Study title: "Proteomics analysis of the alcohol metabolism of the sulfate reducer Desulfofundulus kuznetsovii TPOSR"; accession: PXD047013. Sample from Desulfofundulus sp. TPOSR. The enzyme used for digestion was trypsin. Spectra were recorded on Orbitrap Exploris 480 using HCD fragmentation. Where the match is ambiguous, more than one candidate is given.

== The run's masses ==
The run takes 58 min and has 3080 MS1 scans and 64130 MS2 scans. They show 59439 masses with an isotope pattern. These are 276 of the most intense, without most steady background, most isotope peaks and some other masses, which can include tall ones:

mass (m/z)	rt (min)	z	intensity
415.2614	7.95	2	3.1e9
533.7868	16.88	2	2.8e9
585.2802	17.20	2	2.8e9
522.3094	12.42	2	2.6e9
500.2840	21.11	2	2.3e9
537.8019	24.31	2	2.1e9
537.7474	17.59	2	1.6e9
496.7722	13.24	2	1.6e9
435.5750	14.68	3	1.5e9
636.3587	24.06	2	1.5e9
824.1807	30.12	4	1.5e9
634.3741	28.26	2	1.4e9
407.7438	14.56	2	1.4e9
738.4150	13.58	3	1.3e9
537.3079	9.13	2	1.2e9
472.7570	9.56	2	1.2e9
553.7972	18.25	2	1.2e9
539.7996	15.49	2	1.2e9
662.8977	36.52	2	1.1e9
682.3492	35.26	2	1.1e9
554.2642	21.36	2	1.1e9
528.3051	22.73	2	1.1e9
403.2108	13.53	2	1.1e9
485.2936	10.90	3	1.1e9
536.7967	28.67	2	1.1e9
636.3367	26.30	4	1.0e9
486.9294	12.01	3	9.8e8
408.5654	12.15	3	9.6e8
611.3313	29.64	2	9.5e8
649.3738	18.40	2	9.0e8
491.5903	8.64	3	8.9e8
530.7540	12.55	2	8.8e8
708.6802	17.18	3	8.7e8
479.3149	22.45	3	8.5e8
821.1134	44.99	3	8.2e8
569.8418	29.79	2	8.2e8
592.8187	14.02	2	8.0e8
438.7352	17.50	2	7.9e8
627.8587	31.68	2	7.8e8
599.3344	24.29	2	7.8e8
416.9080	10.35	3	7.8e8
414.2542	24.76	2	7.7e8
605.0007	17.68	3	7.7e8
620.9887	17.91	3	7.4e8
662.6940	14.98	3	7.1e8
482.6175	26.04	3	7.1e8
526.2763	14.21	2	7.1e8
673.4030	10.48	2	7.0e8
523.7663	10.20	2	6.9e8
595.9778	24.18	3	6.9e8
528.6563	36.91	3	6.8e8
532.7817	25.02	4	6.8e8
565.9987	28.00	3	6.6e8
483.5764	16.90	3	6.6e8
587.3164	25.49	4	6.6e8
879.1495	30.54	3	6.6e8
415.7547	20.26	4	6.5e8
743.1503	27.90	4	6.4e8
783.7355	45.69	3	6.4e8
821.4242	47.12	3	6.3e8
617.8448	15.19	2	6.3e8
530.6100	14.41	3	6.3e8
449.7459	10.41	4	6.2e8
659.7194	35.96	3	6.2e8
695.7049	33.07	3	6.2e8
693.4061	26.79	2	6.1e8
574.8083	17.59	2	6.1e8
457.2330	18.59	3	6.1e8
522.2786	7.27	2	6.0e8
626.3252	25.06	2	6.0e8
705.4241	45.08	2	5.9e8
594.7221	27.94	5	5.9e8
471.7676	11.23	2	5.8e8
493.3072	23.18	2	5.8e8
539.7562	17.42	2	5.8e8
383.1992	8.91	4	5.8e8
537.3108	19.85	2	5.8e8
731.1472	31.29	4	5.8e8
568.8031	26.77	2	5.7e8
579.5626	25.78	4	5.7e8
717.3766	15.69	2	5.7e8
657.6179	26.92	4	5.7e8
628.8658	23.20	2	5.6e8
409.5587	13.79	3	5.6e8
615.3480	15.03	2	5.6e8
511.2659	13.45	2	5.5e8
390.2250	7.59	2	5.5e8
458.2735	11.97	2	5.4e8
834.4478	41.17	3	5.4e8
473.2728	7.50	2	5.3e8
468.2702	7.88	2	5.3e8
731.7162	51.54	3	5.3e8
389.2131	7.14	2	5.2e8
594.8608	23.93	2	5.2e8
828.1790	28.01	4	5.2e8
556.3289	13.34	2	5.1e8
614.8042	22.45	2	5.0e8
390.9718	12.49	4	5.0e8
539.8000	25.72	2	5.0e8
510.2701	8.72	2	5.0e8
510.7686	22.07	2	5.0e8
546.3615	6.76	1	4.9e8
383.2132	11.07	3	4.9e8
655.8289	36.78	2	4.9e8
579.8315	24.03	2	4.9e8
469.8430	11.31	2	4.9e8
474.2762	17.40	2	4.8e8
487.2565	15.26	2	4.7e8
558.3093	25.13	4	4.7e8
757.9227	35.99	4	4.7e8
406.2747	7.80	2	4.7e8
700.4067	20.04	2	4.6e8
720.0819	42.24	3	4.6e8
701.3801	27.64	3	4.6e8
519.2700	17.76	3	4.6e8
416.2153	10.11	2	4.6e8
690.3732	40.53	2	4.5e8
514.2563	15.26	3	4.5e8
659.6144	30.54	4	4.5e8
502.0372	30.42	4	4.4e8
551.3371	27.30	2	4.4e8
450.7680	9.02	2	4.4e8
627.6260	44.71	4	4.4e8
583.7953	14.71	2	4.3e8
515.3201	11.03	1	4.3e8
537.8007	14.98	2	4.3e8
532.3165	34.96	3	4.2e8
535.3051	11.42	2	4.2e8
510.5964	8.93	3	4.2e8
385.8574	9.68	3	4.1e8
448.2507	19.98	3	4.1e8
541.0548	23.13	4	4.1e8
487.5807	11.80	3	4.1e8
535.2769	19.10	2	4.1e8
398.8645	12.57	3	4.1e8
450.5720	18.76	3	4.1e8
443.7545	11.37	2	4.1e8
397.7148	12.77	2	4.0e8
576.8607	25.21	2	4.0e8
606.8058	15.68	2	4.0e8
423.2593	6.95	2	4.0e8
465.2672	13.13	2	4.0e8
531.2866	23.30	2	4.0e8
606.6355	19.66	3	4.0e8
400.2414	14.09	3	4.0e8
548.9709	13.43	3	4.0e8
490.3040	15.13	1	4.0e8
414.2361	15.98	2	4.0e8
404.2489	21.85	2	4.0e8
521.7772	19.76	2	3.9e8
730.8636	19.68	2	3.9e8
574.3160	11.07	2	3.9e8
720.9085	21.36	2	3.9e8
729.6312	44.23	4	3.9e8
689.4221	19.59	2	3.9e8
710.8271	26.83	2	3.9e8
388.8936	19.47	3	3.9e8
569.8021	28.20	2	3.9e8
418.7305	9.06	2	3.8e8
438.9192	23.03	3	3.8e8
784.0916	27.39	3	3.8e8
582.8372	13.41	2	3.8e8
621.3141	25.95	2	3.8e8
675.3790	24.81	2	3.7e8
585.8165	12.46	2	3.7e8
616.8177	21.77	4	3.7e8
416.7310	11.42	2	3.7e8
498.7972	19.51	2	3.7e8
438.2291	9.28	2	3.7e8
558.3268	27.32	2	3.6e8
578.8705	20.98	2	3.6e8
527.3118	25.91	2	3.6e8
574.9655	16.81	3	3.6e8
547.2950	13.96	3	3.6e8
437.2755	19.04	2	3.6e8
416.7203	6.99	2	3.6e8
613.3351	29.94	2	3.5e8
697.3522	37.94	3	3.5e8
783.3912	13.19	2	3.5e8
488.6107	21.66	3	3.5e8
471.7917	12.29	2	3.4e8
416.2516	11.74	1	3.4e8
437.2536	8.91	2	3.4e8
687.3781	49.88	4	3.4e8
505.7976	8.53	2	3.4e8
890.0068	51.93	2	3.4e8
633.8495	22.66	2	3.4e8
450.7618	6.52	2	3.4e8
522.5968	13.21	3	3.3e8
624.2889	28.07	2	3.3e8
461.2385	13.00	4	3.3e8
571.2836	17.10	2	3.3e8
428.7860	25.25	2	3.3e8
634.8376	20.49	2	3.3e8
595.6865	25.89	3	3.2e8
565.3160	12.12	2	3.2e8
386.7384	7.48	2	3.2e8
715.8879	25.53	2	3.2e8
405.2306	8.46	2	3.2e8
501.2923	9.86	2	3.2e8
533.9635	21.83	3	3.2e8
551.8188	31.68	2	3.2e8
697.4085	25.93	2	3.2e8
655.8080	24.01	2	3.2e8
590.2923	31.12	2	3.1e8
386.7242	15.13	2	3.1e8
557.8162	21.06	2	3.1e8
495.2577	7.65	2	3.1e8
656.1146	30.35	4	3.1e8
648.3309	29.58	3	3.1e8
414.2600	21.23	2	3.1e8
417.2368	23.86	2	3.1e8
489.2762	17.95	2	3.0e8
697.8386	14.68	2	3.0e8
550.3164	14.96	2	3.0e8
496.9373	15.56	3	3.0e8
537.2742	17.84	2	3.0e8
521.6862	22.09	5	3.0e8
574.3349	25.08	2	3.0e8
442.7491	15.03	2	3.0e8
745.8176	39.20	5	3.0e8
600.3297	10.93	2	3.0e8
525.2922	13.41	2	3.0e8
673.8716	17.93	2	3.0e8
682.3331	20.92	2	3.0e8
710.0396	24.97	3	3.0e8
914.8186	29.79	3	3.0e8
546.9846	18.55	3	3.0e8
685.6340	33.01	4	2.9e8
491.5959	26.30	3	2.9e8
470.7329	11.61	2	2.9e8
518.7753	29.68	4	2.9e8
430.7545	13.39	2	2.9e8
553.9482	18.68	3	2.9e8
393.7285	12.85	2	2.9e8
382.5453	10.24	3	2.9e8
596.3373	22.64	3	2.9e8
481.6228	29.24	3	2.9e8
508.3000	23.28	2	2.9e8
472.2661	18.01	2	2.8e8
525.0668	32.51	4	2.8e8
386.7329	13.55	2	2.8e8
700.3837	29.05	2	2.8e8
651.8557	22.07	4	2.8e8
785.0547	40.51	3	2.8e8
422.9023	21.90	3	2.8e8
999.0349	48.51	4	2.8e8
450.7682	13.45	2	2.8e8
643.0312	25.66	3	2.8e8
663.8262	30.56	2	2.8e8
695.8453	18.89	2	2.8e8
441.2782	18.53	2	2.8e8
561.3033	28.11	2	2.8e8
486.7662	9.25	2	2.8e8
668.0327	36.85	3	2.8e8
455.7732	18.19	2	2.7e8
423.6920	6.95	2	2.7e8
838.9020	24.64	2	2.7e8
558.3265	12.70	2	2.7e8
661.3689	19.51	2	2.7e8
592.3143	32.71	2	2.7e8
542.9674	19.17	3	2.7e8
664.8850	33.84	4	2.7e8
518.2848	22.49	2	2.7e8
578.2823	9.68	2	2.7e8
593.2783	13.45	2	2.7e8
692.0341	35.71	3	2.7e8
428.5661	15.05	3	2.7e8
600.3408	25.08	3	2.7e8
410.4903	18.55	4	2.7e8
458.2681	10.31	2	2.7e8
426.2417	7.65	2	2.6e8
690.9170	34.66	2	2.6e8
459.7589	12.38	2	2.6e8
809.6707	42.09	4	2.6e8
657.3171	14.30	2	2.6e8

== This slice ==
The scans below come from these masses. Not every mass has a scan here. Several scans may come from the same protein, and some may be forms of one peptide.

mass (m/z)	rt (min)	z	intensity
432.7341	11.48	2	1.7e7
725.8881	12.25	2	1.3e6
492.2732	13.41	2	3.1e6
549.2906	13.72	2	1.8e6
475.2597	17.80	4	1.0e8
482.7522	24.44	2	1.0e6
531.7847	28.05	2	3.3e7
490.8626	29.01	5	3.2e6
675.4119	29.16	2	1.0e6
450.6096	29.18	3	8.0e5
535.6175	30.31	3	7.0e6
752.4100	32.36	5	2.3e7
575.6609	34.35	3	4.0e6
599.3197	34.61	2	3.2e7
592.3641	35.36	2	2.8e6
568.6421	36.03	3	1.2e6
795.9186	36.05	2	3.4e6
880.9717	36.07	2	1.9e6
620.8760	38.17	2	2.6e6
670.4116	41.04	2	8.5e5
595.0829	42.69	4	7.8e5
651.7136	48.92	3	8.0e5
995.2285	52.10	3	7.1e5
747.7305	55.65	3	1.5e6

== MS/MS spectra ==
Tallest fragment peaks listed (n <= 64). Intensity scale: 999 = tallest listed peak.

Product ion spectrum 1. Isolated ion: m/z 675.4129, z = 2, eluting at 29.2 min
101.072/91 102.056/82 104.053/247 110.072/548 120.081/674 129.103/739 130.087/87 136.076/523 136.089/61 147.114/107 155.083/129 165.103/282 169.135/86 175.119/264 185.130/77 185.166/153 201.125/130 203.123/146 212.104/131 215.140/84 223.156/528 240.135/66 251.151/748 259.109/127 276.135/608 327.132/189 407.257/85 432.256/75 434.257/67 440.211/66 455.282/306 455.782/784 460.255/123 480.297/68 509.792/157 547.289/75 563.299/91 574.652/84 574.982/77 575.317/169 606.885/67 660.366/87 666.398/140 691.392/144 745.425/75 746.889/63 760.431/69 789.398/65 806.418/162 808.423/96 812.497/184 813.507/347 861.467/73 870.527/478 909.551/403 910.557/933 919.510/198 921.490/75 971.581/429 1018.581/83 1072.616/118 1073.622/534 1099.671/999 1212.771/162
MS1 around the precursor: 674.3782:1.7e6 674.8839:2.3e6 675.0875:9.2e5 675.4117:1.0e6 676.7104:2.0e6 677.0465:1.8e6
Fragment ions: y1 at 175.12, y7 at 870.53, y8 at 971.58, y9 at 1099.67, y10 at 1212.77, y10 2+ at 606.89, b2 at 251.15, b4 at 480.30, a2 at 223.16, precursor-H2O 2+ at 666.40, immonium Q at 101.07, immonium M at 104.05, immonium H at 110.07
Sequence: HLKTPLQMLLR
Confidence: very strong
Close rivals: none in contention
From: Oxaloacetate decarboxylase, alpha subunit (SAMN02745219_00413, A0A1M6BJ42, Desulfofundulus thermosubterraneus)

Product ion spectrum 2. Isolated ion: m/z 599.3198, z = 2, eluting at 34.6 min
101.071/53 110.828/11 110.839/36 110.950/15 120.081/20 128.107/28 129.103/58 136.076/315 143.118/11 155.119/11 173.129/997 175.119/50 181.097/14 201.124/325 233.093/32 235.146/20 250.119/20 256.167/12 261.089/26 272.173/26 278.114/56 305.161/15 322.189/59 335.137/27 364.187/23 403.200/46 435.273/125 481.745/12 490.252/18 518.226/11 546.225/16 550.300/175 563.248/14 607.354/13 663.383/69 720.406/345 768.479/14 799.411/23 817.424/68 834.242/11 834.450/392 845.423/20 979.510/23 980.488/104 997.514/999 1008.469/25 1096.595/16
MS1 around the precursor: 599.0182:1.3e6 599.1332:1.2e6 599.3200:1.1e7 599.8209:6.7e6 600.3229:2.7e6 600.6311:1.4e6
Fragment ions: y1 at 175.12, y2 at 322.19, y3 at 435.27, y4 at 550.30, y5 at 663.38, y6 at 720.41, y7 at 834.45, y8 at 997.51, b2 at 201.12, b3 at 364.19, y2-NH3 at 305.16, y7-NH3 at 817.42, y8-H2O at 979.51, y8-NH3 at 980.49, y8-H2O 2+ at 490.25, b5-NH3 at 518.23, a2 at 173.13, int. YN-CO at 250.12, int. YN at 278.11, int. YNG at 335.14, immonium F at 120.08, immonium Y at 136.08
Sequence: TVYNGLDIFR
Confidence: very strong
Close rivals: none in contention
From: Oxaloacetate decarboxylase, alpha subunit (SAMN02745219_00413, A0A1M6BJ42, Desulfofundulus thermosubterraneus)

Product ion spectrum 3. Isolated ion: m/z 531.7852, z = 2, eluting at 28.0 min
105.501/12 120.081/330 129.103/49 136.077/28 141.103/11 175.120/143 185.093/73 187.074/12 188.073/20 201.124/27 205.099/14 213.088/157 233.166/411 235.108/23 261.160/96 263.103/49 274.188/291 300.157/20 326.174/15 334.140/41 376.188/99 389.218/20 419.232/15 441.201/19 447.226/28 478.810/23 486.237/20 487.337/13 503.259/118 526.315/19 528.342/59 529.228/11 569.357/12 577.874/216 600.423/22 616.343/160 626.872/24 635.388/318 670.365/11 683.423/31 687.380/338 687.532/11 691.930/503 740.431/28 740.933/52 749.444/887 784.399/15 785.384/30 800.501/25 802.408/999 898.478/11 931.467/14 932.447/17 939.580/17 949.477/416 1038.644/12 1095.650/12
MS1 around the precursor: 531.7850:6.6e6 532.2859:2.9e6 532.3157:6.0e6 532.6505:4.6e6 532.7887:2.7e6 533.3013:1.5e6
Fragment ions: y1 at 175.12, y2 at 274.19, y3 at 389.22, y4 at 503.26, y5 at 616.34, y6 at 687.38, y7 at 802.41, y8 at 949.48, b2 at 261.16, b3 at 376.19, b4 at 447.23, y4-NH3 at 486.24, y7-H2O at 784.40, y7-NH3 at 785.38, y8-H2O at 931.47, y8-NH3 at 932.45, a2 at 233.17, a4 at 419.23, int. DA at 187.07, int. FD-CO at 235.11, int. FD at 263.10, int. DAL at 300.16, int. FDA at 334.14, immonium F at 120.08
Sequence: IFDALNDVR
Confidence: very strong
Close rivals: none in contention
From: Oxaloacetate decarboxylase, alpha subunit (SAMN02745219_00413, A0A1M6BJ42, Desulfofundulus thermosubterraneus)

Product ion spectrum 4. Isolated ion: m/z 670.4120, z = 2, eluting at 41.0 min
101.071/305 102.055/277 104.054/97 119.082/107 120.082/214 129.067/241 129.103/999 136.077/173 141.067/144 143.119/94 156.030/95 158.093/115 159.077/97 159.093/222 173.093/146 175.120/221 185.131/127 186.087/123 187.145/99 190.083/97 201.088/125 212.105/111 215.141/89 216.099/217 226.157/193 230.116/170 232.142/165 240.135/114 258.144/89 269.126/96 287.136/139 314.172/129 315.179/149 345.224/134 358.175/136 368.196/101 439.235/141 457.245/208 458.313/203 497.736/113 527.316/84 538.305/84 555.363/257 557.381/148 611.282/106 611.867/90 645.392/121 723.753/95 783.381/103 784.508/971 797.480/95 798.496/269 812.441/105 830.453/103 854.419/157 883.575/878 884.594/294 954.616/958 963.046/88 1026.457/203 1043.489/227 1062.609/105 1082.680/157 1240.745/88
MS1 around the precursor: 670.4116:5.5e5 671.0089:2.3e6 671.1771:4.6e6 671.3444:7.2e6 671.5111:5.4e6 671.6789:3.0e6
Fragment ions: y1 at 175.12, y2 at 232.14, y3 at 345.22, y4 at 458.31, y5 at 557.38, y7 at 784.51, y8 at 883.58, y9 at 954.62, y10 at 1082.68, y12 at 1240.75, b3 at 258.14, b5 at 457.25, y1-NH3 at 158.09, y12-H2O 2+ at 611.87, b3-H2O at 240.14, b4-H2O at 368.20, b5-H2O at 439.24, b6-H2O at 538.31, a2 at 129.10, int. GT-H2O at 141.07, int. GT at 159.08, int. TQ-H2O at 212.11, int. TQ at 230.12, int. GTQ-H2O at 269.13, int. GTQ at 287.14, int. GTQA at 358.18, immonium Q at 101.07
Sequence: VGTQAVLNVLLGR
Confidence: very strong
Close rivals: none in contention
From: Oxaloacetate decarboxylase, alpha subunit (SAMN02745219_00413, A0A1M6BJ42, Desulfofundulus thermosubterraneus)

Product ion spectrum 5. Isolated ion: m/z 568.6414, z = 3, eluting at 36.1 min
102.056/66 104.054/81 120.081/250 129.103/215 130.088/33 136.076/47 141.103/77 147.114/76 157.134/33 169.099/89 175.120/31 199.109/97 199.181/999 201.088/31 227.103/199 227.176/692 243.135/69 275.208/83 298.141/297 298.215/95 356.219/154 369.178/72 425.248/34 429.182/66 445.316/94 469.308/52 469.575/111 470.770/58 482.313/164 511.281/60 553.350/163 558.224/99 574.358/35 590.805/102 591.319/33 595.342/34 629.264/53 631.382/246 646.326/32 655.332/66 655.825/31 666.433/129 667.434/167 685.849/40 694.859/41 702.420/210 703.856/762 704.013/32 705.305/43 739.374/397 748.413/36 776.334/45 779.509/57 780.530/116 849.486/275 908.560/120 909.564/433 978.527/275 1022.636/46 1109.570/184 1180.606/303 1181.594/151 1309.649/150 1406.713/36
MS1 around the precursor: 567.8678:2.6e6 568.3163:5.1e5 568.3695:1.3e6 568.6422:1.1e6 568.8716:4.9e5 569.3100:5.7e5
Fragment ions: y1 at 147.11, y2 at 275.21, y4 at 445.32, y5 at 574.36, y6 at 631.38, y7 at 702.42, y8 at 849.49, y8 2+ at 425.25, y9 at 978.53, y10 at 1109.57, y11 at 1180.61, y11 2+ at 590.81, y12 at 1309.65, y12 2+ at 655.33, y13 at 1406.71, y13 2+ at 703.86, y13 3+ at 469.58, y14 2+ at 739.37, b2 at 227.18, b3 at 298.22, b6 at 595.34, y1-H2O at 129.10, y1-NH3 at 130.09, y12-H2O 2+ at 646.33, y13-H2O 2+ at 694.86, a2 at 199.18, int. AP-CO at 141.10, int. AP at 169.10, int. PE-CO at 199.11, int. EA at 201.09, int. PE at 227.10, int. APE at 298.14, int. APEA at 369.18, int. PEAM at 429.18, int. PEAME at 558.22, immonium E at 102.06, immonium M at 104.05, immonium F at 120.08
Sequence: LLAPEAMEFAGEGLKK
Confidence: very strong
Close rivals: none in contention
From: Carbon monoxide dehydrogenase (SAMN02745219_00985, A0A1M6DNM0, Desulfofundulus thermosubterraneus)

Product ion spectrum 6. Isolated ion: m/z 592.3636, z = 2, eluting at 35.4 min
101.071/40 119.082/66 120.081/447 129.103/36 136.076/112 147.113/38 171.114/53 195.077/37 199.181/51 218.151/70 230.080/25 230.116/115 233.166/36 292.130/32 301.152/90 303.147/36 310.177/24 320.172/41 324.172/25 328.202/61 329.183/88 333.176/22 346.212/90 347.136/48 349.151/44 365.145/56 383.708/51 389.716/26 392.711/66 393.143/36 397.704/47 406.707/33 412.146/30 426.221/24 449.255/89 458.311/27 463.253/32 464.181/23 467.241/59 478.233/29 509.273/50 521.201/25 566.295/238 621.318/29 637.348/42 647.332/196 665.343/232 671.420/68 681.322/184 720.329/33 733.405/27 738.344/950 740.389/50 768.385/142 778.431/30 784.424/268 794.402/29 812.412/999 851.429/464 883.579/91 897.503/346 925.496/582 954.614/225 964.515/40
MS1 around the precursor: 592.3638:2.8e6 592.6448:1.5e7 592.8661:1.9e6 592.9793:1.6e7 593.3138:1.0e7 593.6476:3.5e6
Fragment ions: none made
Sequence: not identified

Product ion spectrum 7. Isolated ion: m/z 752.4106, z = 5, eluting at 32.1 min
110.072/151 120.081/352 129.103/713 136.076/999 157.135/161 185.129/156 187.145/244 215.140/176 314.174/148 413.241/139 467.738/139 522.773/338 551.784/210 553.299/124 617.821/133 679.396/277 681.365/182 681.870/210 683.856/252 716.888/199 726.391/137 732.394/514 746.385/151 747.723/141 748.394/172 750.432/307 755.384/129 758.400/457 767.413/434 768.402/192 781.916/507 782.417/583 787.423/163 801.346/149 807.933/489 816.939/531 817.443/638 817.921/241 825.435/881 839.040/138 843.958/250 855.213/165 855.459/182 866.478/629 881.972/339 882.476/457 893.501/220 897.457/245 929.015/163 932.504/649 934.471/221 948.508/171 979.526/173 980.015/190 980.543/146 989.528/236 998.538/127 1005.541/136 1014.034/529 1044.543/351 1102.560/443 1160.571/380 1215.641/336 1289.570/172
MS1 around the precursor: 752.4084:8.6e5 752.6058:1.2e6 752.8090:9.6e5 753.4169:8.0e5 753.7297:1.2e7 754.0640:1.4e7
Fragment ions: y11 2+ at 683.86, y13 2+ at 781.92, y14 2+ at 825.44, y15 2+ at 881.97, y16 2+ at 932.50, y17 2+ at 1014.03, b2 at 185.13, b3 at 314.17, b4 at 413.24, b13 2+ at 681.37, b14 2+ at 716.89, b15 2+ at 767.41, b16 2+ at 816.94, b17 2+ at 866.48, b19 2+ at 998.54, y1-H2O at 129.10, y7-NH3 at 855.46, b12-H2O at 1215.64, b15-H2O 2+ at 758.40, b16-H2O 2+ at 807.93, b19-H2O 2+ at 989.53, a2 at 157.14, int. TI-CO at 187.15, int. TI at 215.14, immonium H at 110.07, immonium Y at 136.08, b13 2+ isotope at 681.87, y13 2+ isotope at 782.42, b16 2+ isotope at 817.44, y15 2+ isotope at 882.48
Sequence: AIEVVKQEGAHAQATVVYTISPVHDLEYYVKTAK
Confidence: strong
Close rivals: none in contention
From: Oxaloacetate decarboxylase, alpha subunit (SAMN02745219_00413, A0A1M6BJ42, Desulfofundulus thermosubterraneus)

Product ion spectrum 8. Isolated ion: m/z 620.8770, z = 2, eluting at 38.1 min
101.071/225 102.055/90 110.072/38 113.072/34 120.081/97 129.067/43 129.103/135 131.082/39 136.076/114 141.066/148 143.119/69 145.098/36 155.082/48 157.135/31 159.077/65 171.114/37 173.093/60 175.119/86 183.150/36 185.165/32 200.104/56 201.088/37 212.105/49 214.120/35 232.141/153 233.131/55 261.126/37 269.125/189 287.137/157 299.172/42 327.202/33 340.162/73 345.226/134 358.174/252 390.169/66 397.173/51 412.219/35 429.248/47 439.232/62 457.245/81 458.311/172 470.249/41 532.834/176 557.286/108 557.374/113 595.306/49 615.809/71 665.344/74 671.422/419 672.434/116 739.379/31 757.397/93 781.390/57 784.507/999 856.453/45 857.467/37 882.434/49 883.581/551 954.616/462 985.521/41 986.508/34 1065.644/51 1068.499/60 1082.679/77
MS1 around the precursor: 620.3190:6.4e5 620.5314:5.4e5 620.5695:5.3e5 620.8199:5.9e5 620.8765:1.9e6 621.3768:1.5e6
Relative to scan 4, this peptide measures about 99.07 Da lighter. Shared peaks include that scan's y2, y3, y4, y5, y7, y8, y9 and y10. Moved by the same mass: that scan's b3 to 159.08 (b2 here), b5 to 358.17 (b4 here).
Fragment ions: y1 at 175.12, y2 at 232.14, y3 at 345.23, y4 at 458.31, y5 at 557.37, y6 at 671.42, y7 at 784.51, y8 at 883.58, y9 at 954.62, y10 at 1082.68, b2 at 159.08, b3 at 287.14, b4 at 358.17, b5 at 457.25, y10-NH3 at 1065.64, b2-H2O at 141.07, b3-H2O at 269.13, b4-H2O at 340.16, b5-H2O at 439.23, a2 at 131.08, a5 at 429.25, int. AV-CO at 143.12, int. AV at 171.11, int. QA at 200.10, int. NV at 214.12, int. QAV at 299.17, int. VLN at 327.20, immonium Q at 101.07
Sequence: GTQAVLNVLLGR
Confidence: very strong
Close rivals: none in contention
From: Oxaloacetate decarboxylase, alpha subunit (SAMN02745219_00413, A0A1M6BJ42, Desulfofundulus thermosubterraneus)

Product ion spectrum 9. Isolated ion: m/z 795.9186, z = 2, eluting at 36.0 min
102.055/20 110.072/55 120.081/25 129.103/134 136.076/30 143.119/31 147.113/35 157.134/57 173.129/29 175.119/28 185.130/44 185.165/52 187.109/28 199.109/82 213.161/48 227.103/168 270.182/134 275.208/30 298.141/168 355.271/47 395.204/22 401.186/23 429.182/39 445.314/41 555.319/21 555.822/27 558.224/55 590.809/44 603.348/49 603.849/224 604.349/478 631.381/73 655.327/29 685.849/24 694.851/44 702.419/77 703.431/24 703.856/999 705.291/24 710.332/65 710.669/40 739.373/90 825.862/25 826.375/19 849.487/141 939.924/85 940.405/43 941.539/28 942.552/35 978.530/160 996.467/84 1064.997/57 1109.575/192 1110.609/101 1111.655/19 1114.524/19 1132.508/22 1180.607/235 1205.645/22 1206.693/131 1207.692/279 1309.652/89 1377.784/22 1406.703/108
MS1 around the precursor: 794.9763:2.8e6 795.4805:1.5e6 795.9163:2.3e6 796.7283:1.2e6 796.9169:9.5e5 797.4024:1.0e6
Relative to scan 5, this peptide measures about 113.08 Da lighter. The two peak together, so the shorter may have broken off the longer in the ion source. The peaks in common include that scan's y10, y11, y11 2+, y12, y12 2+, y13, y13 2+ and y14 2+. Shifted by that mass: that scan's b3 to 185.13 (b2 here).
Fragment ions: y1 at 147.11, y2 at 275.21, y4 at 445.31, y6 at 631.38, y7 at 702.42, y8 at 849.49, y9 at 978.53, y10 at 1109.58, y11 at 1180.61, y11 2+ at 590.81, y12 at 1309.65, y12 2+ at 655.33, y13 at 1406.70, y13 2+ at 703.86, y14 2+ at 739.37, b2 at 185.13, y1-H2O at 129.10, y13-H2O 2+ at 694.85, a2 at 157.13, int. PE-CO at 199.11, int. PE at 227.10, int. APE at 298.14, int. PEAM at 429.18, int. PEAME at 558.22, int. PEAMEF at 705.29, immonium E at 102.06, immonium F at 120.08
Sequence: LAPEAMEFAGEGLKK
Confidence: very strong
Close rivals: none in contention
From: Carbon monoxide dehydrogenase (SAMN02745219_00985, A0A1M6DNM0, Desulfofundulus thermosubterraneus)

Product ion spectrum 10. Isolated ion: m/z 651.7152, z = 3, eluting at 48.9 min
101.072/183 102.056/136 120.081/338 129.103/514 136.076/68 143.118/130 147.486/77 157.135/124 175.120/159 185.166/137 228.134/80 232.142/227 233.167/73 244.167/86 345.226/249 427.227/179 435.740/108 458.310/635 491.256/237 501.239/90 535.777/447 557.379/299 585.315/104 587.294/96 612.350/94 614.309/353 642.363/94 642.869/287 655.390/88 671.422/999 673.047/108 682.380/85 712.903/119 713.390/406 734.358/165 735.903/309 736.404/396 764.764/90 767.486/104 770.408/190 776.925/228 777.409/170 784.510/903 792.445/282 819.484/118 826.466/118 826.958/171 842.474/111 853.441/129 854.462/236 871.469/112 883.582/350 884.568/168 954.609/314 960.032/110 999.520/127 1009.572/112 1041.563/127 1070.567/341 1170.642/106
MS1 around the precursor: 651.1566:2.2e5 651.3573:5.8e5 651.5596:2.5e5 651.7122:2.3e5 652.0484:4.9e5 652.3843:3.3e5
Compared with scan 4, this peptide measures about 613.31 Da heavier. Recurring here: scan 4's y1, y2, y3, y4, y5, y7, y8 and y9. Shifted by that mass: scan 4's b3 to 871.47 (b9 here), b5 to 1070.57 (b11 here).
Fragment ions: y1 at 175.12, y2 at 232.14, y3 at 345.23, y4 at 458.31, y5 at 557.38, y6 at 671.42, y7 at 784.51, y8 at 883.58, y9 at 954.61, b5 at 501.24, b6 at 614.31, b7 at 713.39, b8 at 770.41, b9 at 871.47, b10 at 999.52, b11 at 1070.57, y7-NH3 at 767.49, b9-H2O at 853.44, int. LN at 228.13, immonium Q at 101.07
Sequence: TPSSQIVGTQAVLNVLLGR
Confidence: very strong
Close rivals: none in contention
From: Oxaloacetate decarboxylase, alpha subunit (SAMN02745219_00413, A0A1M6BJ42, Desulfofundulus thermosubterraneus)

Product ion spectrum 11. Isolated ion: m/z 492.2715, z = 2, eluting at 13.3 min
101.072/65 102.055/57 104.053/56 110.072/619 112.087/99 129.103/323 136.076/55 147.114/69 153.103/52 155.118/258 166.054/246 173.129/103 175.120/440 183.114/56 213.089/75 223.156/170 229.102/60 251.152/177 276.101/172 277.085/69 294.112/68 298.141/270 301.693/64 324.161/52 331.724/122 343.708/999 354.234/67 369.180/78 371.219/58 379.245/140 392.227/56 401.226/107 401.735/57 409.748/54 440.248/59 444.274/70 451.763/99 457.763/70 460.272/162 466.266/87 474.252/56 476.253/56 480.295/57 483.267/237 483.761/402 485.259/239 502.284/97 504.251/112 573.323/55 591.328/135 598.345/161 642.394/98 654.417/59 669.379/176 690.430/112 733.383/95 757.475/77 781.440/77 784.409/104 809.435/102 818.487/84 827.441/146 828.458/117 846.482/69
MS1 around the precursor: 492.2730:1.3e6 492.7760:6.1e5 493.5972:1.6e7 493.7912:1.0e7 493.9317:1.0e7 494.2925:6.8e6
Against scan 1, the neutral mass is about 366.28 Da lighter. Shared peaks include scan 1's b2 and b4. Moved by the same mass: that scan's y7 to 504.25 (y4 here), y9 to 733.38 (y6 here), y10 to 846.48 (y7 here).
Fragment ions: y1 at 166.05, y2 at 294.11, y4 at 504.25, y6 at 733.38, y7 at 846.48, b2 at 251.15, b3 at 379.25, b4 at 480.30, b6 at 690.43, b7 at 818.49, b7 2+ at 409.75, y1-CH4SO at 102.06, y2-H2O at 276.10, y2-NH3 at 277.09, y4-CH4SO at 440.25, y7-H2O at 828.46, a2 at 223.16, precursor-CH4SO 2+ at 460.27, precursor-H2O 2+ at 483.27, precursor-NH3 2+ at 483.76, immonium Q at 101.07, immonium M at 104.05, immonium H at 110.07
Sequence: HLKTPLQM(ox)
Confidence: very strong
Close rivals: none in contention
From: Oxaloacetate decarboxylase, alpha subunit (SAMN02745219_00413, A0A1M6BJ42, Desulfofundulus thermosubterraneus)

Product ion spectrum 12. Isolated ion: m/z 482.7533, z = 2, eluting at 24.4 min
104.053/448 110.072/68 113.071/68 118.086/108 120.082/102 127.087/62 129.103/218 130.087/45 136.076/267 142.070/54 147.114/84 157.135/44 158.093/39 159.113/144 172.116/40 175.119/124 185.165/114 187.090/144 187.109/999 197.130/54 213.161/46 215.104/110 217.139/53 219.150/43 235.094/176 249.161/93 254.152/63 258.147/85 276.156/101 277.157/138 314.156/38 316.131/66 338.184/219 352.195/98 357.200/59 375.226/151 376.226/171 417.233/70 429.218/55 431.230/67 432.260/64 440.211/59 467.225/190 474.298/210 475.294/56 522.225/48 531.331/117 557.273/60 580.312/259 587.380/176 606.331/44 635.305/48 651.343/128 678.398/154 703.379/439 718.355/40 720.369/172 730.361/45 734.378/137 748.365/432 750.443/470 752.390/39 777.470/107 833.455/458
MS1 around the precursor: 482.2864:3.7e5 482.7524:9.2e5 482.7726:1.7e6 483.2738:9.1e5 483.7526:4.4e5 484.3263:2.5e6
Fragment ions: y1 at 175.12, y2 at 338.18, y3 at 467.23, y4 at 580.31, y5 at 651.34, y6 at 720.37, y7 at 833.46, y7 2+ at 417.23, b3 at 314.16, y1-NH3 at 158.09, a2 at 217.14, int. LS(-h2o)A at 254.15, immonium M at 104.05, immonium Y at 136.08
Sequence: MLS(-h2o)ALEYR
Confidence: strong
Close rivals: none in contention
From: Carbon monoxide dehydrogenase (SAMN02745219_00985, A0A1M6DNM0, Desulfofundulus thermosubterraneus)

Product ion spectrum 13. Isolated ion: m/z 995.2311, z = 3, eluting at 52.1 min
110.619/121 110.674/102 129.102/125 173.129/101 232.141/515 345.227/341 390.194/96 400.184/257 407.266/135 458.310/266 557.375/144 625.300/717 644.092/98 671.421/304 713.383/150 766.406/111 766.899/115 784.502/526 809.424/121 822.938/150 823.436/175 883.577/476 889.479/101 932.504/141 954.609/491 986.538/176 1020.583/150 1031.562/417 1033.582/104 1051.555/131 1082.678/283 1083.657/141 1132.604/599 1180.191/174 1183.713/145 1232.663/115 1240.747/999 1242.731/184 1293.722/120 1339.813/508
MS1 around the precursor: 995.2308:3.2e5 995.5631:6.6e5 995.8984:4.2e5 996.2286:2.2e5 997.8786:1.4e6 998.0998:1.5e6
Against scan 10, the neutral mass is about 1030.55 Da heavier. Recurring here: that scan's y2, y3, y4, y5, y6, y7, y8 and y9.
Fragment ions: y2 at 232.14, y3 at 345.23, y4 at 458.31, y5 at 557.38, y6 at 671.42, y7 at 784.50, y8 at 883.58, y9 at 954.61, y10 at 1082.68, y11 at 1183.71, y12 at 1240.75, y13 at 1339.81, y23 2+ at 1180.19, b5 at 625.30, b8 at 932.50, b9 at 1031.56, b10 at 1132.60, b14 2+ at 766.41, b15 2+ at 822.94, int. PSSQ at 400.18, int. PPLV at 407.27, b15 2+ isotope at 823.44
Sequence: KEFGYPPLVTPSSQIVGTQAVLNVLLGR
Confidence: very strong
Close rivals: none in contention
From: Oxaloacetate decarboxylase, alpha subunit (SAMN02745219_00413, A0A1M6BJ42, Desulfofundulus thermosubterraneus)

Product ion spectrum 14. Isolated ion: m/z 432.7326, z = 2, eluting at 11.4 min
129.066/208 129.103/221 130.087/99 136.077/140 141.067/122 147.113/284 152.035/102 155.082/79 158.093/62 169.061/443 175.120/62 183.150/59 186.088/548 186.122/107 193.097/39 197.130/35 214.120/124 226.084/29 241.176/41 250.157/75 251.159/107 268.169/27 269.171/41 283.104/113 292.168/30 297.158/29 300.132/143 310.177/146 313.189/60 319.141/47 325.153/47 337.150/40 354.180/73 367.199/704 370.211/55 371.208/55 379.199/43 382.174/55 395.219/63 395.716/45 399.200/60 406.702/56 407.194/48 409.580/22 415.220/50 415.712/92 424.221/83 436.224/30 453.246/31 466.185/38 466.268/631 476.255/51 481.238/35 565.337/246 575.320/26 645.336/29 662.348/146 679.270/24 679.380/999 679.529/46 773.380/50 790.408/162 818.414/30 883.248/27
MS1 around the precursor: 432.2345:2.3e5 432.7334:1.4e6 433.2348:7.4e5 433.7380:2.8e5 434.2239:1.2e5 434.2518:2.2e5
Fragment ions: y1 at 147.11, y2 at 310.18, y3 at 367.20, y4 at 466.27, y5 at 565.34, y6 at 679.38, b2 at 186.09, b3 at 300.13, b4 at 399.20, y1-H2O at 129.10, y1-NH3 at 130.09, y2-H2O at 292.17, y6-NH3 at 662.35, y7-NH3 at 790.41, b2-NH3 at 169.06, b3-NH3 at 283.10, b4-NH3 at 382.17, b5-NH3 at 481.24, a2 at 158.09, a4 at 371.21, precursor-NH3 2+ at 424.22, int. NV at 214.12, int. NVV at 313.19, int. NVVG at 370.21, immonium Y at 136.08
Sequence: GQNVVGYK
Confidence: very strong
Close rivals: none in contention
From: Oxaloacetate decarboxylase, alpha subunit (SAMN02745219_00413, A0A1M6BJ42, Desulfofundulus thermosubterraneus)

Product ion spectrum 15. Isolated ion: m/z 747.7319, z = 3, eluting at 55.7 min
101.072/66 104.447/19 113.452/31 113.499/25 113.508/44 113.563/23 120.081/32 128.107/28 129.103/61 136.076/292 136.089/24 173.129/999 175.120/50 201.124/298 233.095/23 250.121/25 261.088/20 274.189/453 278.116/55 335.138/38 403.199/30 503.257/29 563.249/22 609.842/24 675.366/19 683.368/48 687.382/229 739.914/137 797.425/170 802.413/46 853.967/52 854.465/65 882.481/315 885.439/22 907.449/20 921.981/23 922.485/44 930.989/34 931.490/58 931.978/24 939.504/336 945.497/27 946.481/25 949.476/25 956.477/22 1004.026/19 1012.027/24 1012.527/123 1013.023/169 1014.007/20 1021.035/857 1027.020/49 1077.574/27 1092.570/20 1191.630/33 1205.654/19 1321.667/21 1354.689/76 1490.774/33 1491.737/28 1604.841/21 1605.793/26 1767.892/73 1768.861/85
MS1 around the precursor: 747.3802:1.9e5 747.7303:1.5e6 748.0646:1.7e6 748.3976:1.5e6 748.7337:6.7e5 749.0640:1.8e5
Compared with scan 3, this peptide measures about 1178.62 Da heavier. The peaks in common include that scan's y1, y2, y4, y6, y7 and y8.
Fragment ions: y1 at 175.12, y2 at 274.19, y4 at 503.26, y6 at 687.38, y7 at 802.41, y8 at 949.48, y10 2+ at 609.84, y11 2+ at 683.37, y12 2+ at 739.91, y13 2+ at 797.43, y14 2+ at 853.97, y15 2+ at 882.48, y16 2+ at 939.50, y17 2+ at 1021.04, b2 at 201.12, y16-NH3 2+ at 930.99, y17-H2O 2+ at 1012.03, y17-NH3 2+ at 1012.53, a2 at 173.13, int. YN-CO at 250.12, int. YN at 278.12, int. YNG at 335.14, immonium F at 120.08, immonium Y at 136.08, y14 2+ isotope at 854.47, y16-NH3 2+ isotope at 931.49, y17-NH3 2+ isotope at 1013.02
Sequence: TVYNGLDIFRIFDALNDVR
Confidence: very strong
Close rivals: none in contention
From: Oxaloacetate decarboxylase, alpha subunit (SAMN02745219_00413, A0A1M6BJ42, Desulfofundulus thermosubterraneus)

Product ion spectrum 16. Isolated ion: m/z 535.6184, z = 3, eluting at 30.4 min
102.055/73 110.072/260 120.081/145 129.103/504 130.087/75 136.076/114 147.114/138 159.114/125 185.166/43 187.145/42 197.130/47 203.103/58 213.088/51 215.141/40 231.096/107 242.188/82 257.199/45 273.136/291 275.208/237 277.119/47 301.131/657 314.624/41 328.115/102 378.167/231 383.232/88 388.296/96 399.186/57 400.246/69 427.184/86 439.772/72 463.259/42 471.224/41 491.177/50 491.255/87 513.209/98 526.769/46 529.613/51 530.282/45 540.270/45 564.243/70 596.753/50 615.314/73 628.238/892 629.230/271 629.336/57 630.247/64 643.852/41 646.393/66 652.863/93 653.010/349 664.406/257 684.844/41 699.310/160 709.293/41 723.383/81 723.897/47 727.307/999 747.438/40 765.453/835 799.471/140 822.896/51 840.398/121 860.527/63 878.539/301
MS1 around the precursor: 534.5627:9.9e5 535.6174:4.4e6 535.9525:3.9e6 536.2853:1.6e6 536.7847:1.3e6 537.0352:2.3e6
Fragment ions: y1 at 147.11, y2 at 275.21, y3 at 388.30, y5 at 664.41, y6 at 765.45, y6 2+ at 383.23, y7 at 878.54, y7 2+ at 439.77, y11 2+ at 652.86, b2 at 301.13, b4 at 513.21, b5 at 628.24, b5 2+ at 314.62, b6 at 727.31, b7 at 840.40, b8 2+ at 471.22, y1-H2O at 129.10, y1-NH3 at 130.09, y2-H2O at 257.20, y5-H2O at 646.39, y6-H2O at 747.44, y7-H2O at 860.53, y11-H2O 2+ at 643.85, b6-H2O at 709.29, a2 at 273.14, a6 at 699.31, precursor-H2O 3+ at 529.61, int. LT-CO at 187.15, int. LT-H2O at 197.13, int. TE-CO at 203.10, int. PD at 213.09, int. LT at 215.14, int. TE at 231.10, int. IK at 242.19, int. EF at 277.12, int. PDD at 328.12, int. TEF at 378.17, int. PDDV at 427.18, int. YPDD at 491.18, int. LTEF at 491.26, int. PDDVL at 540.27, immonium E at 102.06, immonium H at 110.07, immonium F at 120.08, immonium Y at 136.08
Sequence: HYPDDVLTEFIKK
Confidence: very strong
Close rivals: none in contention
From: Oxaloacetate decarboxylase, alpha subunit (SAMN02745219_00413, A0A1M6BJ42, Desulfofundulus thermosubterraneus)

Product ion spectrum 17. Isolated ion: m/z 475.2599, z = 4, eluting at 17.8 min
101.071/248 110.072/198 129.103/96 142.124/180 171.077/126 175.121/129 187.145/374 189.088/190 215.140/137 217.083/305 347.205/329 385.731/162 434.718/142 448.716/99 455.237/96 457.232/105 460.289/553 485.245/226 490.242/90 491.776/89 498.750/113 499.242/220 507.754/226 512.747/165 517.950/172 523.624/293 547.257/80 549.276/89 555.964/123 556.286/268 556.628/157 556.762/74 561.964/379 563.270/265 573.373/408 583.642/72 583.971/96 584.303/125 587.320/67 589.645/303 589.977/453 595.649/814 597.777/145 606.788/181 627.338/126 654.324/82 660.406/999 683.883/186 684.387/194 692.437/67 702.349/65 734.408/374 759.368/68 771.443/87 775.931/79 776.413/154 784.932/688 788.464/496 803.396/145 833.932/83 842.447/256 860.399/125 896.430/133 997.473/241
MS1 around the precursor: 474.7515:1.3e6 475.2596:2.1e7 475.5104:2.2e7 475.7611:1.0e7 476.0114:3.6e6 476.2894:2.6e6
Fragment ions: y1 at 175.12, y3 at 347.21, y4 at 460.29, y5 at 573.37, y6 at 660.41, y7 at 788.46, y9 2+ at 491.78, y11 2+ at 627.34, y12 2+ at 683.88, y13 2+ at 734.41, y14 2+ at 784.93, y14 3+ at 523.62, y15 2+ at 842.45, y15 3+ at 561.96, y16 3+ at 595.65, b2 at 215.14, b14 2+ at 776.41, b14 3+ at 517.95, y7-NH3 at 771.44, y7-H2O 2+ at 385.73, y14-H2O 2+ at 775.93, y15-NH3 2+ at 833.93, b12-H2O 2+ at 654.32, a2 at 187.15, int. TD-CO at 189.09, int. TD at 217.08, immonium Q at 101.07, immonium H at 110.07, y12 2+ isotope at 684.39
Sequence: ITDTTLRDGHQSLLATR
Confidence: very strong
Close rivals: none in contention
From: Oxaloacetate decarboxylase, alpha subunit (SAMN02745219_00413, A0A1M6BJ42, Desulfofundulus thermosubterraneus)

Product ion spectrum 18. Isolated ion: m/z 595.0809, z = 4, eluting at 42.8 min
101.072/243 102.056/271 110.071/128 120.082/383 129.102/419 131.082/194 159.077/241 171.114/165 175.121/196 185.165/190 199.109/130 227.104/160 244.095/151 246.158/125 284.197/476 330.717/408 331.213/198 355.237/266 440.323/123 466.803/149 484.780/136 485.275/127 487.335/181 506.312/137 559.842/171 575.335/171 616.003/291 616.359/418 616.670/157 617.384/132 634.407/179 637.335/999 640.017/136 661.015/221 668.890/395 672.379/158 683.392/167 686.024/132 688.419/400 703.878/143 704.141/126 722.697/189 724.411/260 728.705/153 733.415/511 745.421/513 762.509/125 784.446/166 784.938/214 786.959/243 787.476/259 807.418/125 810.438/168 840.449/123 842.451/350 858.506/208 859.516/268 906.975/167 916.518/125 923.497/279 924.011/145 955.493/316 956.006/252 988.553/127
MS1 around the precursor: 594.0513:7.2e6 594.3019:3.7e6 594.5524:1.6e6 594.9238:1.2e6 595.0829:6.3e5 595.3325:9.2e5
Fragment ions: y1 at 175.12, y2 at 246.16, y4 at 506.31, y5 at 634.41, y6 at 762.51, y8 2+ at 466.80, y10 2+ at 559.84, y12 2+ at 668.89, y13 2+ at 733.42, y15 2+ at 842.45, y16 2+ at 906.98, y17 2+ at 955.49, y17 3+ at 637.34, y18 3+ at 661.02, b2 at 171.11, b3 at 284.20, y5-NH3 at 617.38, y13-H2O 2+ at 724.41, y17-CH4SO 2+ at 923.50, int. GEG at 244.10, int. GLLA at 355.24, immonium E at 102.06, immonium F at 120.08
Sequence: LGLLAPEAM(ox)EFAGEGLKKFLAR
Confidence: very strong
Close rivals: none in contention
From: Carbon monoxide dehydrogenase (SAMN02745219_00985, A0A1M6DNM0, Desulfofundulus thermosubterraneus)

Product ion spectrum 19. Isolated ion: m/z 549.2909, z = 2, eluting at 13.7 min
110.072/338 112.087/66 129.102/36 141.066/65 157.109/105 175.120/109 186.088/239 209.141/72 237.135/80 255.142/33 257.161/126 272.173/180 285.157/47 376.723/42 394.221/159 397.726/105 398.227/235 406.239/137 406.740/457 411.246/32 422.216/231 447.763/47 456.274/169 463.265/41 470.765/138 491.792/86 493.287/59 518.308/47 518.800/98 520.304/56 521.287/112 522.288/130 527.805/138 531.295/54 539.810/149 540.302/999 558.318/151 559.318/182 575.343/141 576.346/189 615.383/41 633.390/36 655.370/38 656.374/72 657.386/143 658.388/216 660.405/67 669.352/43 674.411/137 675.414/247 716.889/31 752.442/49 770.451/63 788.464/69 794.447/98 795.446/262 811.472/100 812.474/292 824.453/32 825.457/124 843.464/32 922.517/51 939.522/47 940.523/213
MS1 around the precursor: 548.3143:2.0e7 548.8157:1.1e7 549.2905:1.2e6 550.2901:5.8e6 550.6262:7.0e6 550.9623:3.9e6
Against scan 17, the neutral mass is about 800.44 Da lighter. Shared peaks include scan 17's y1, y6 and y7.
Fragment ions: y1 at 175.12, y6 at 660.41, y7 at 788.46, y8 2+ at 463.27, y1-H2O at 157.11, y7-H2O at 770.45, immonium H at 110.07, immonium R-NH3 at 112.09
Sequence: DGHQSLLATR
Confidence: strong
Close rivals: none in contention
From: Oxaloacetate decarboxylase, alpha subunit (SAMN02745219_00413, A0A1M6BJ42, Desulfofundulus thermosubterraneus)

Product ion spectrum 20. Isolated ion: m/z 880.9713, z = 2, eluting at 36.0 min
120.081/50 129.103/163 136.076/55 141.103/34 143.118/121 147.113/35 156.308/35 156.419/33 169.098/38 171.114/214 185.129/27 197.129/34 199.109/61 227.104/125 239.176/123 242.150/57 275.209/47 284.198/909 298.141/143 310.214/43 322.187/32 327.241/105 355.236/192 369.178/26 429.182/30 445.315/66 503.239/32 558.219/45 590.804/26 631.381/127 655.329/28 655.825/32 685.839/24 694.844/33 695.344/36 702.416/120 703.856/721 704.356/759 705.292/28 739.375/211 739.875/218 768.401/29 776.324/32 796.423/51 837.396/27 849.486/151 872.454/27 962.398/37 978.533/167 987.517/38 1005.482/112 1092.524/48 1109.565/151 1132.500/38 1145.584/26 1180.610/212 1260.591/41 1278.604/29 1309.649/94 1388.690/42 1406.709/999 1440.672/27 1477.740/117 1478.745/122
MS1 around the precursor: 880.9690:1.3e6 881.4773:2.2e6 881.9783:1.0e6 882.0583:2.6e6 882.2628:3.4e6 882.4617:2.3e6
Against scan 5, this peptide measures about 57.03 Da heavier. The peaks in common include scan 5's y10, y11, y11 2+, y12, y12 2+, y13, y13 2+ and y14 2+. Shifted by that mass: scan 5's b2 to 284.20 (b3 here), b3 to 355.24 (b4 here).
Fragment ions: y1 at 147.11, y2 at 275.21, y4 at 445.32, y6 at 631.38, y7 at 702.42, y8 at 849.49, y9 at 978.53, y10 at 1109.57, y11 at 1180.61, y11 2+ at 590.80, y12 at 1309.65, y12 2+ at 655.33, y13 at 1406.71, y13 2+ at 703.86, y14 at 1477.74, y14 2+ at 739.38, b2 at 171.11, b3 at 284.20, b4 at 355.24, y1-H2O at 129.10, y13-H2O at 1388.69, y13-H2O 2+ at 694.84, y13-NH3 2+ at 695.34, a2 at 143.12, a4 at 327.24, precursor-NH3 2+ at 872.45, int. AP-CO at 141.10, int. AP at 169.10, int. LA at 185.13, int. PE-CO at 199.11, int. PE at 227.10, int. APE at 298.14, int. APEA at 369.18, int. PEAM at 429.18, int. PEAMEF at 705.29, immonium F at 120.08, y12 2+ isotope at 655.83, y13 2+ isotope at 704.36, y14 2+ isotope at 739.88, y14 isotope at 1478.75
Sequence: GLLAPEAMEFAGEGLKK
Confidence: very strong
Close rivals: none in contention
From: Carbon monoxide dehydrogenase (SAMN02745219_00985, A0A1M6DNM0, Desulfofundulus thermosubterraneus)

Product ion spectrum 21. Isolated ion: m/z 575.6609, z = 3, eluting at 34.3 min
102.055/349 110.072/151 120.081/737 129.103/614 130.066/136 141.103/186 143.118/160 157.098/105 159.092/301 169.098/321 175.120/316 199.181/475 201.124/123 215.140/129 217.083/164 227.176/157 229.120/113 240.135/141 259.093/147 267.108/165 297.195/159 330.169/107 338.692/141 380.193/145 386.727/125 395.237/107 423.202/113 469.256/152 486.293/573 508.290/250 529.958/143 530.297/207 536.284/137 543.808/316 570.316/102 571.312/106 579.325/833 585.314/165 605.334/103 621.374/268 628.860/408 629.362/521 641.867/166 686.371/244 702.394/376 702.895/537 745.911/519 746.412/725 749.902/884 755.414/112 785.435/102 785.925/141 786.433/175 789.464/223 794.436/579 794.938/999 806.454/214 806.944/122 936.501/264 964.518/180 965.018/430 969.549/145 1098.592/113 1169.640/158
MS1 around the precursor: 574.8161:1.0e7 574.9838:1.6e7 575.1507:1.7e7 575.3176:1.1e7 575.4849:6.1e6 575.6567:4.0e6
Fragment ions: y7 at 969.55, y8 at 1098.59, y9 at 1169.64, y9 2+ at 585.31, y10 2+ at 641.87, y12 2+ at 749.90, y13 2+ at 806.45, b2 at 227.18, y1-H2O at 129.10, y6-NH3 at 789.46, y6-NH3 2+ at 395.24, a2 at 199.18, int. LSE at 330.17, immonium E at 102.06, immonium F at 120.08
Sequence: LLSEIAEYFKEVRK
Confidence: strong
Close rivals: none in contention
From: Oxaloacetate decarboxylase, alpha subunit (SAMN02745219_00413, A0A1M6BJ42, Desulfofundulus thermosubterraneus)

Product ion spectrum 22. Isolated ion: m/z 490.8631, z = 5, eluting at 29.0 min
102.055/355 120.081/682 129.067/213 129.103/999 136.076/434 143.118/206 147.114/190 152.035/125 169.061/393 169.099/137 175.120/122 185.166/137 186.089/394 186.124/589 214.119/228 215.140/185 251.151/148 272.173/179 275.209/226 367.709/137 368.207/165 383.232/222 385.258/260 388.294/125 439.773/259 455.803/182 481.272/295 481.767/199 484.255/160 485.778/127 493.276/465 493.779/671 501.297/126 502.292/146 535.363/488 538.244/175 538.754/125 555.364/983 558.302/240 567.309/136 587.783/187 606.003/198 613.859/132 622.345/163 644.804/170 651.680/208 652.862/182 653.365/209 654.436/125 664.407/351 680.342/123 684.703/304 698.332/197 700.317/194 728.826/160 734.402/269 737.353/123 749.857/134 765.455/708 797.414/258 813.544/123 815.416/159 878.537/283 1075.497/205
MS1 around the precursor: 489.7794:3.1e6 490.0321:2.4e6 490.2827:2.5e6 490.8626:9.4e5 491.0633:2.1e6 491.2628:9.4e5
Compared with scan 16, the neutral mass is about 845.45 Da heavier. The peaks in common include scan 16's y2, y3, y5, y6, y6 2+, y7, y7 2+ and y11 2+. Shifted by that mass, divided by the ion's charge: that scan's b5 2+ to 737.35 (b13 2+ here).
Fragment ions: y1 at 147.11, y2 at 275.21, y3 at 388.29, y4 at 535.36, y5 at 664.41, y6 at 765.46, y6 2+ at 383.23, y7 at 878.54, y7 2+ at 439.77, y11 2+ at 652.86, y12 2+ at 734.40, y16 3+ at 651.68, y17 3+ at 684.70, b2 at 186.09, b13 2+ at 737.35, y1-H2O at 129.10, b2-NH3 at 169.06, b13-NH3 2+ at 728.83, immonium E at 102.06, immonium F at 120.08, immonium Y at 136.08, y11 2+ isotope at 653.37
Sequence: GQNVVGYKHYPDDVLTEFIKK
Confidence: very strong
Close rivals: none in contention
From: Oxaloacetate decarboxylase, alpha subunit (SAMN02745219_00413, A0A1M6BJ42, Desulfofundulus thermosubterraneus)
Looks chimeric with: ELTEKDVVGILPR, 3+, precursor 490.29. Ions: y1 at 175.12, y2 at 272.17, y3 at 385.26, y5 at 555.36, y6 at 654.44, b7 at 815.42

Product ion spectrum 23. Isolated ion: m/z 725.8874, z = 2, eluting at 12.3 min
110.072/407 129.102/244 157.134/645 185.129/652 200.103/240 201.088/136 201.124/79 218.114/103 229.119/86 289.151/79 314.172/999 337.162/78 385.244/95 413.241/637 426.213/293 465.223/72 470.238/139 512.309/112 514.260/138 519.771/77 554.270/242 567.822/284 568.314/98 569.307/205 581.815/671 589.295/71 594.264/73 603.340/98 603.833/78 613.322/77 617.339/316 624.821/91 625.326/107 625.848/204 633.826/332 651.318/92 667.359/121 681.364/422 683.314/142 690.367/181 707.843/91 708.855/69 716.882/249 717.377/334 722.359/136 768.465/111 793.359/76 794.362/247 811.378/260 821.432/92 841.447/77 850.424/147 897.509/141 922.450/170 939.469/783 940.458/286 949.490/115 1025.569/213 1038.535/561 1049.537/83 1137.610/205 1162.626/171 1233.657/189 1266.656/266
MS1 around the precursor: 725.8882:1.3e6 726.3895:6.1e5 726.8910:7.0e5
Relative to scan 7, the neutral mass is about 2307.26 Da lighter. Shared peaks include that scan's b2, b3, b4 and b13 2+.
Fragment ions: y2 at 218.11, y3 at 289.15, y4 at 426.21, y6 at 554.27, y7 at 683.31, y8 at 811.38, y9 at 939.47, y9 2+ at 470.24, y10 at 1038.54, y10 2+ at 519.77, y11 at 1137.61, y11 2+ at 569.31, y12 at 1266.66, y12 2+ at 633.83, y13 2+ at 690.37, b2 at 185.13, b3 at 314.17, b4 at 413.24, b5 at 512.31, b7 at 768.47, b8 at 897.51, b10 at 1025.57, b11 at 1162.63, b11 2+ at 581.82, b12 at 1233.66, b12 2+ at 617.34, b13 2+ at 681.36, y2-H2O at 200.10, y2-NH3 at 201.09, y8-H2O at 793.36, y9-NH3 at 922.45, y12-H2O 2+ at 624.82, a2 at 157.13, a4 at 385.24, precursor-H2O 2+ at 716.88, precursor-NH3 2+ at 717.38, int. EV-CO at 201.12, int. EV at 229.12, int. HAQ at 337.16, immonium H at 110.07, y12-H2O 2+ isotope at 625.33
Sequence: AIEVVKQEGAHAQA
Confidence: very strong
Close rivals: none in contention
From: Oxaloacetate decarboxylase, alpha subunit (SAMN02745219_00413, A0A1M6BJ42, Desulfofundulus thermosubterraneus)

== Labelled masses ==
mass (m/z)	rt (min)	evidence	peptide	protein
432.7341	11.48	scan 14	GQNVVGYK	Oxaloacetate decarboxylase, alpha subunit (A0A1M6BJ42)
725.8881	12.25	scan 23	AIEVVKQEGAHAQA	Oxaloacetate decarboxylase, alpha subunit (A0A1M6BJ42)
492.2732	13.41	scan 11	HLKTPLQM(ox)	Oxaloacetate decarboxylase, alpha subunit (A0A1M6BJ42)
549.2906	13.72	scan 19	DGHQSLLATR	Oxaloacetate decarboxylase, alpha subunit (A0A1M6BJ42)
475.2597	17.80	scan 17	ITDTTLRDGHQSLLATR	Oxaloacetate decarboxylase, alpha subunit (A0A1M6BJ42)
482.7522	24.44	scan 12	MLS(-h2o)ALEYR	Carbon monoxide dehydrogenase (A0A1M6DNM0)
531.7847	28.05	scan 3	IFDALNDVR	Oxaloacetate decarboxylase, alpha subunit (A0A1M6BJ42)
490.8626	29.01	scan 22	GQNVVGYKHYPDDVLTEFIKK	Oxaloacetate decarboxylase, alpha subunit (A0A1M6BJ42)
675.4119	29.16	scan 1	HLKTPLQMLLR	Oxaloacetate decarboxylase, alpha subunit (A0A1M6BJ42)
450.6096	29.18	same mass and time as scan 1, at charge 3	HLKTPLQMLLR	Oxaloacetate decarboxylase, alpha subunit (A0A1M6BJ42)
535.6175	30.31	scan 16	HYPDDVLTEFIKK	Oxaloacetate decarboxylase, alpha subunit (A0A1M6BJ42)
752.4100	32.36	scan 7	AIEVVKQEGAHAQATVVYTISPVHDLEYYVKTAK	Oxaloacetate decarboxylase, alpha subunit (A0A1M6BJ42)
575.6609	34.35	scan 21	LLSEIAEYFKEVRK	Oxaloacetate decarboxylase, alpha subunit (A0A1M6BJ42)
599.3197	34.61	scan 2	TVYNGLDIFR	Oxaloacetate decarboxylase, alpha subunit (A0A1M6BJ42)
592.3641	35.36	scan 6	not assigned	-
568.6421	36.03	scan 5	LLAPEAMEFAGEGLKK	Carbon monoxide dehydrogenase (A0A1M6DNM0)
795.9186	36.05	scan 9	LAPEAMEFAGEGLKK	Carbon monoxide dehydrogenase (A0A1M6DNM0)
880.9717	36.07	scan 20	GLLAPEAMEFAGEGLKK	Carbon monoxide dehydrogenase (A0A1M6DNM0)
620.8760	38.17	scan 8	GTQAVLNVLLGR	Oxaloacetate decarboxylase, alpha subunit (A0A1M6BJ42)
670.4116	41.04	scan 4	VGTQAVLNVLLGR	Oxaloacetate decarboxylase, alpha subunit (A0A1M6BJ42)
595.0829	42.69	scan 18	LGLLAPEAM(ox)EFAGEGLKKFLAR	Carbon monoxide dehydrogenase (A0A1M6DNM0)
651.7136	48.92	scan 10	TPSSQIVGTQAVLNVLLGR	Oxaloacetate decarboxylase, alpha subunit (A0A1M6BJ42)
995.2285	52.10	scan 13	KEFGYPPLVTPSSQIVGTQAVLNVLLGR	Oxaloacetate decarboxylase, alpha subunit (A0A1M6BJ42)
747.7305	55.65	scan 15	TVYNGLDIFRIFDALNDVR	Oxaloacetate decarboxylase, alpha subunit (A0A1M6BJ42)

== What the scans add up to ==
- Scans 1, 2, 3, 4, 7, 8, 10, 11, 13, 14, 15, 16, 17, 19, 21, 22 and 23: 17 peptides of Oxaloacetate decarboxylase, alpha subunit (SAMN02745219_00413, A0A1M6BJ42, Desulfofundulus thermosubterraneus). These scans cover residues 9-25, 75-125, 130-163, 264-277 and 331-358 of its 463 residues.
- Scans 5, 9, 12, 18 and 20: 5 peptides of Carbon monoxide dehydrogenase (SAMN02745219_00985, A0A1M6DNM0, Desulfofundulus thermosubterraneus). These scans cover residues 506-527 and 642-649 of its 671 residues.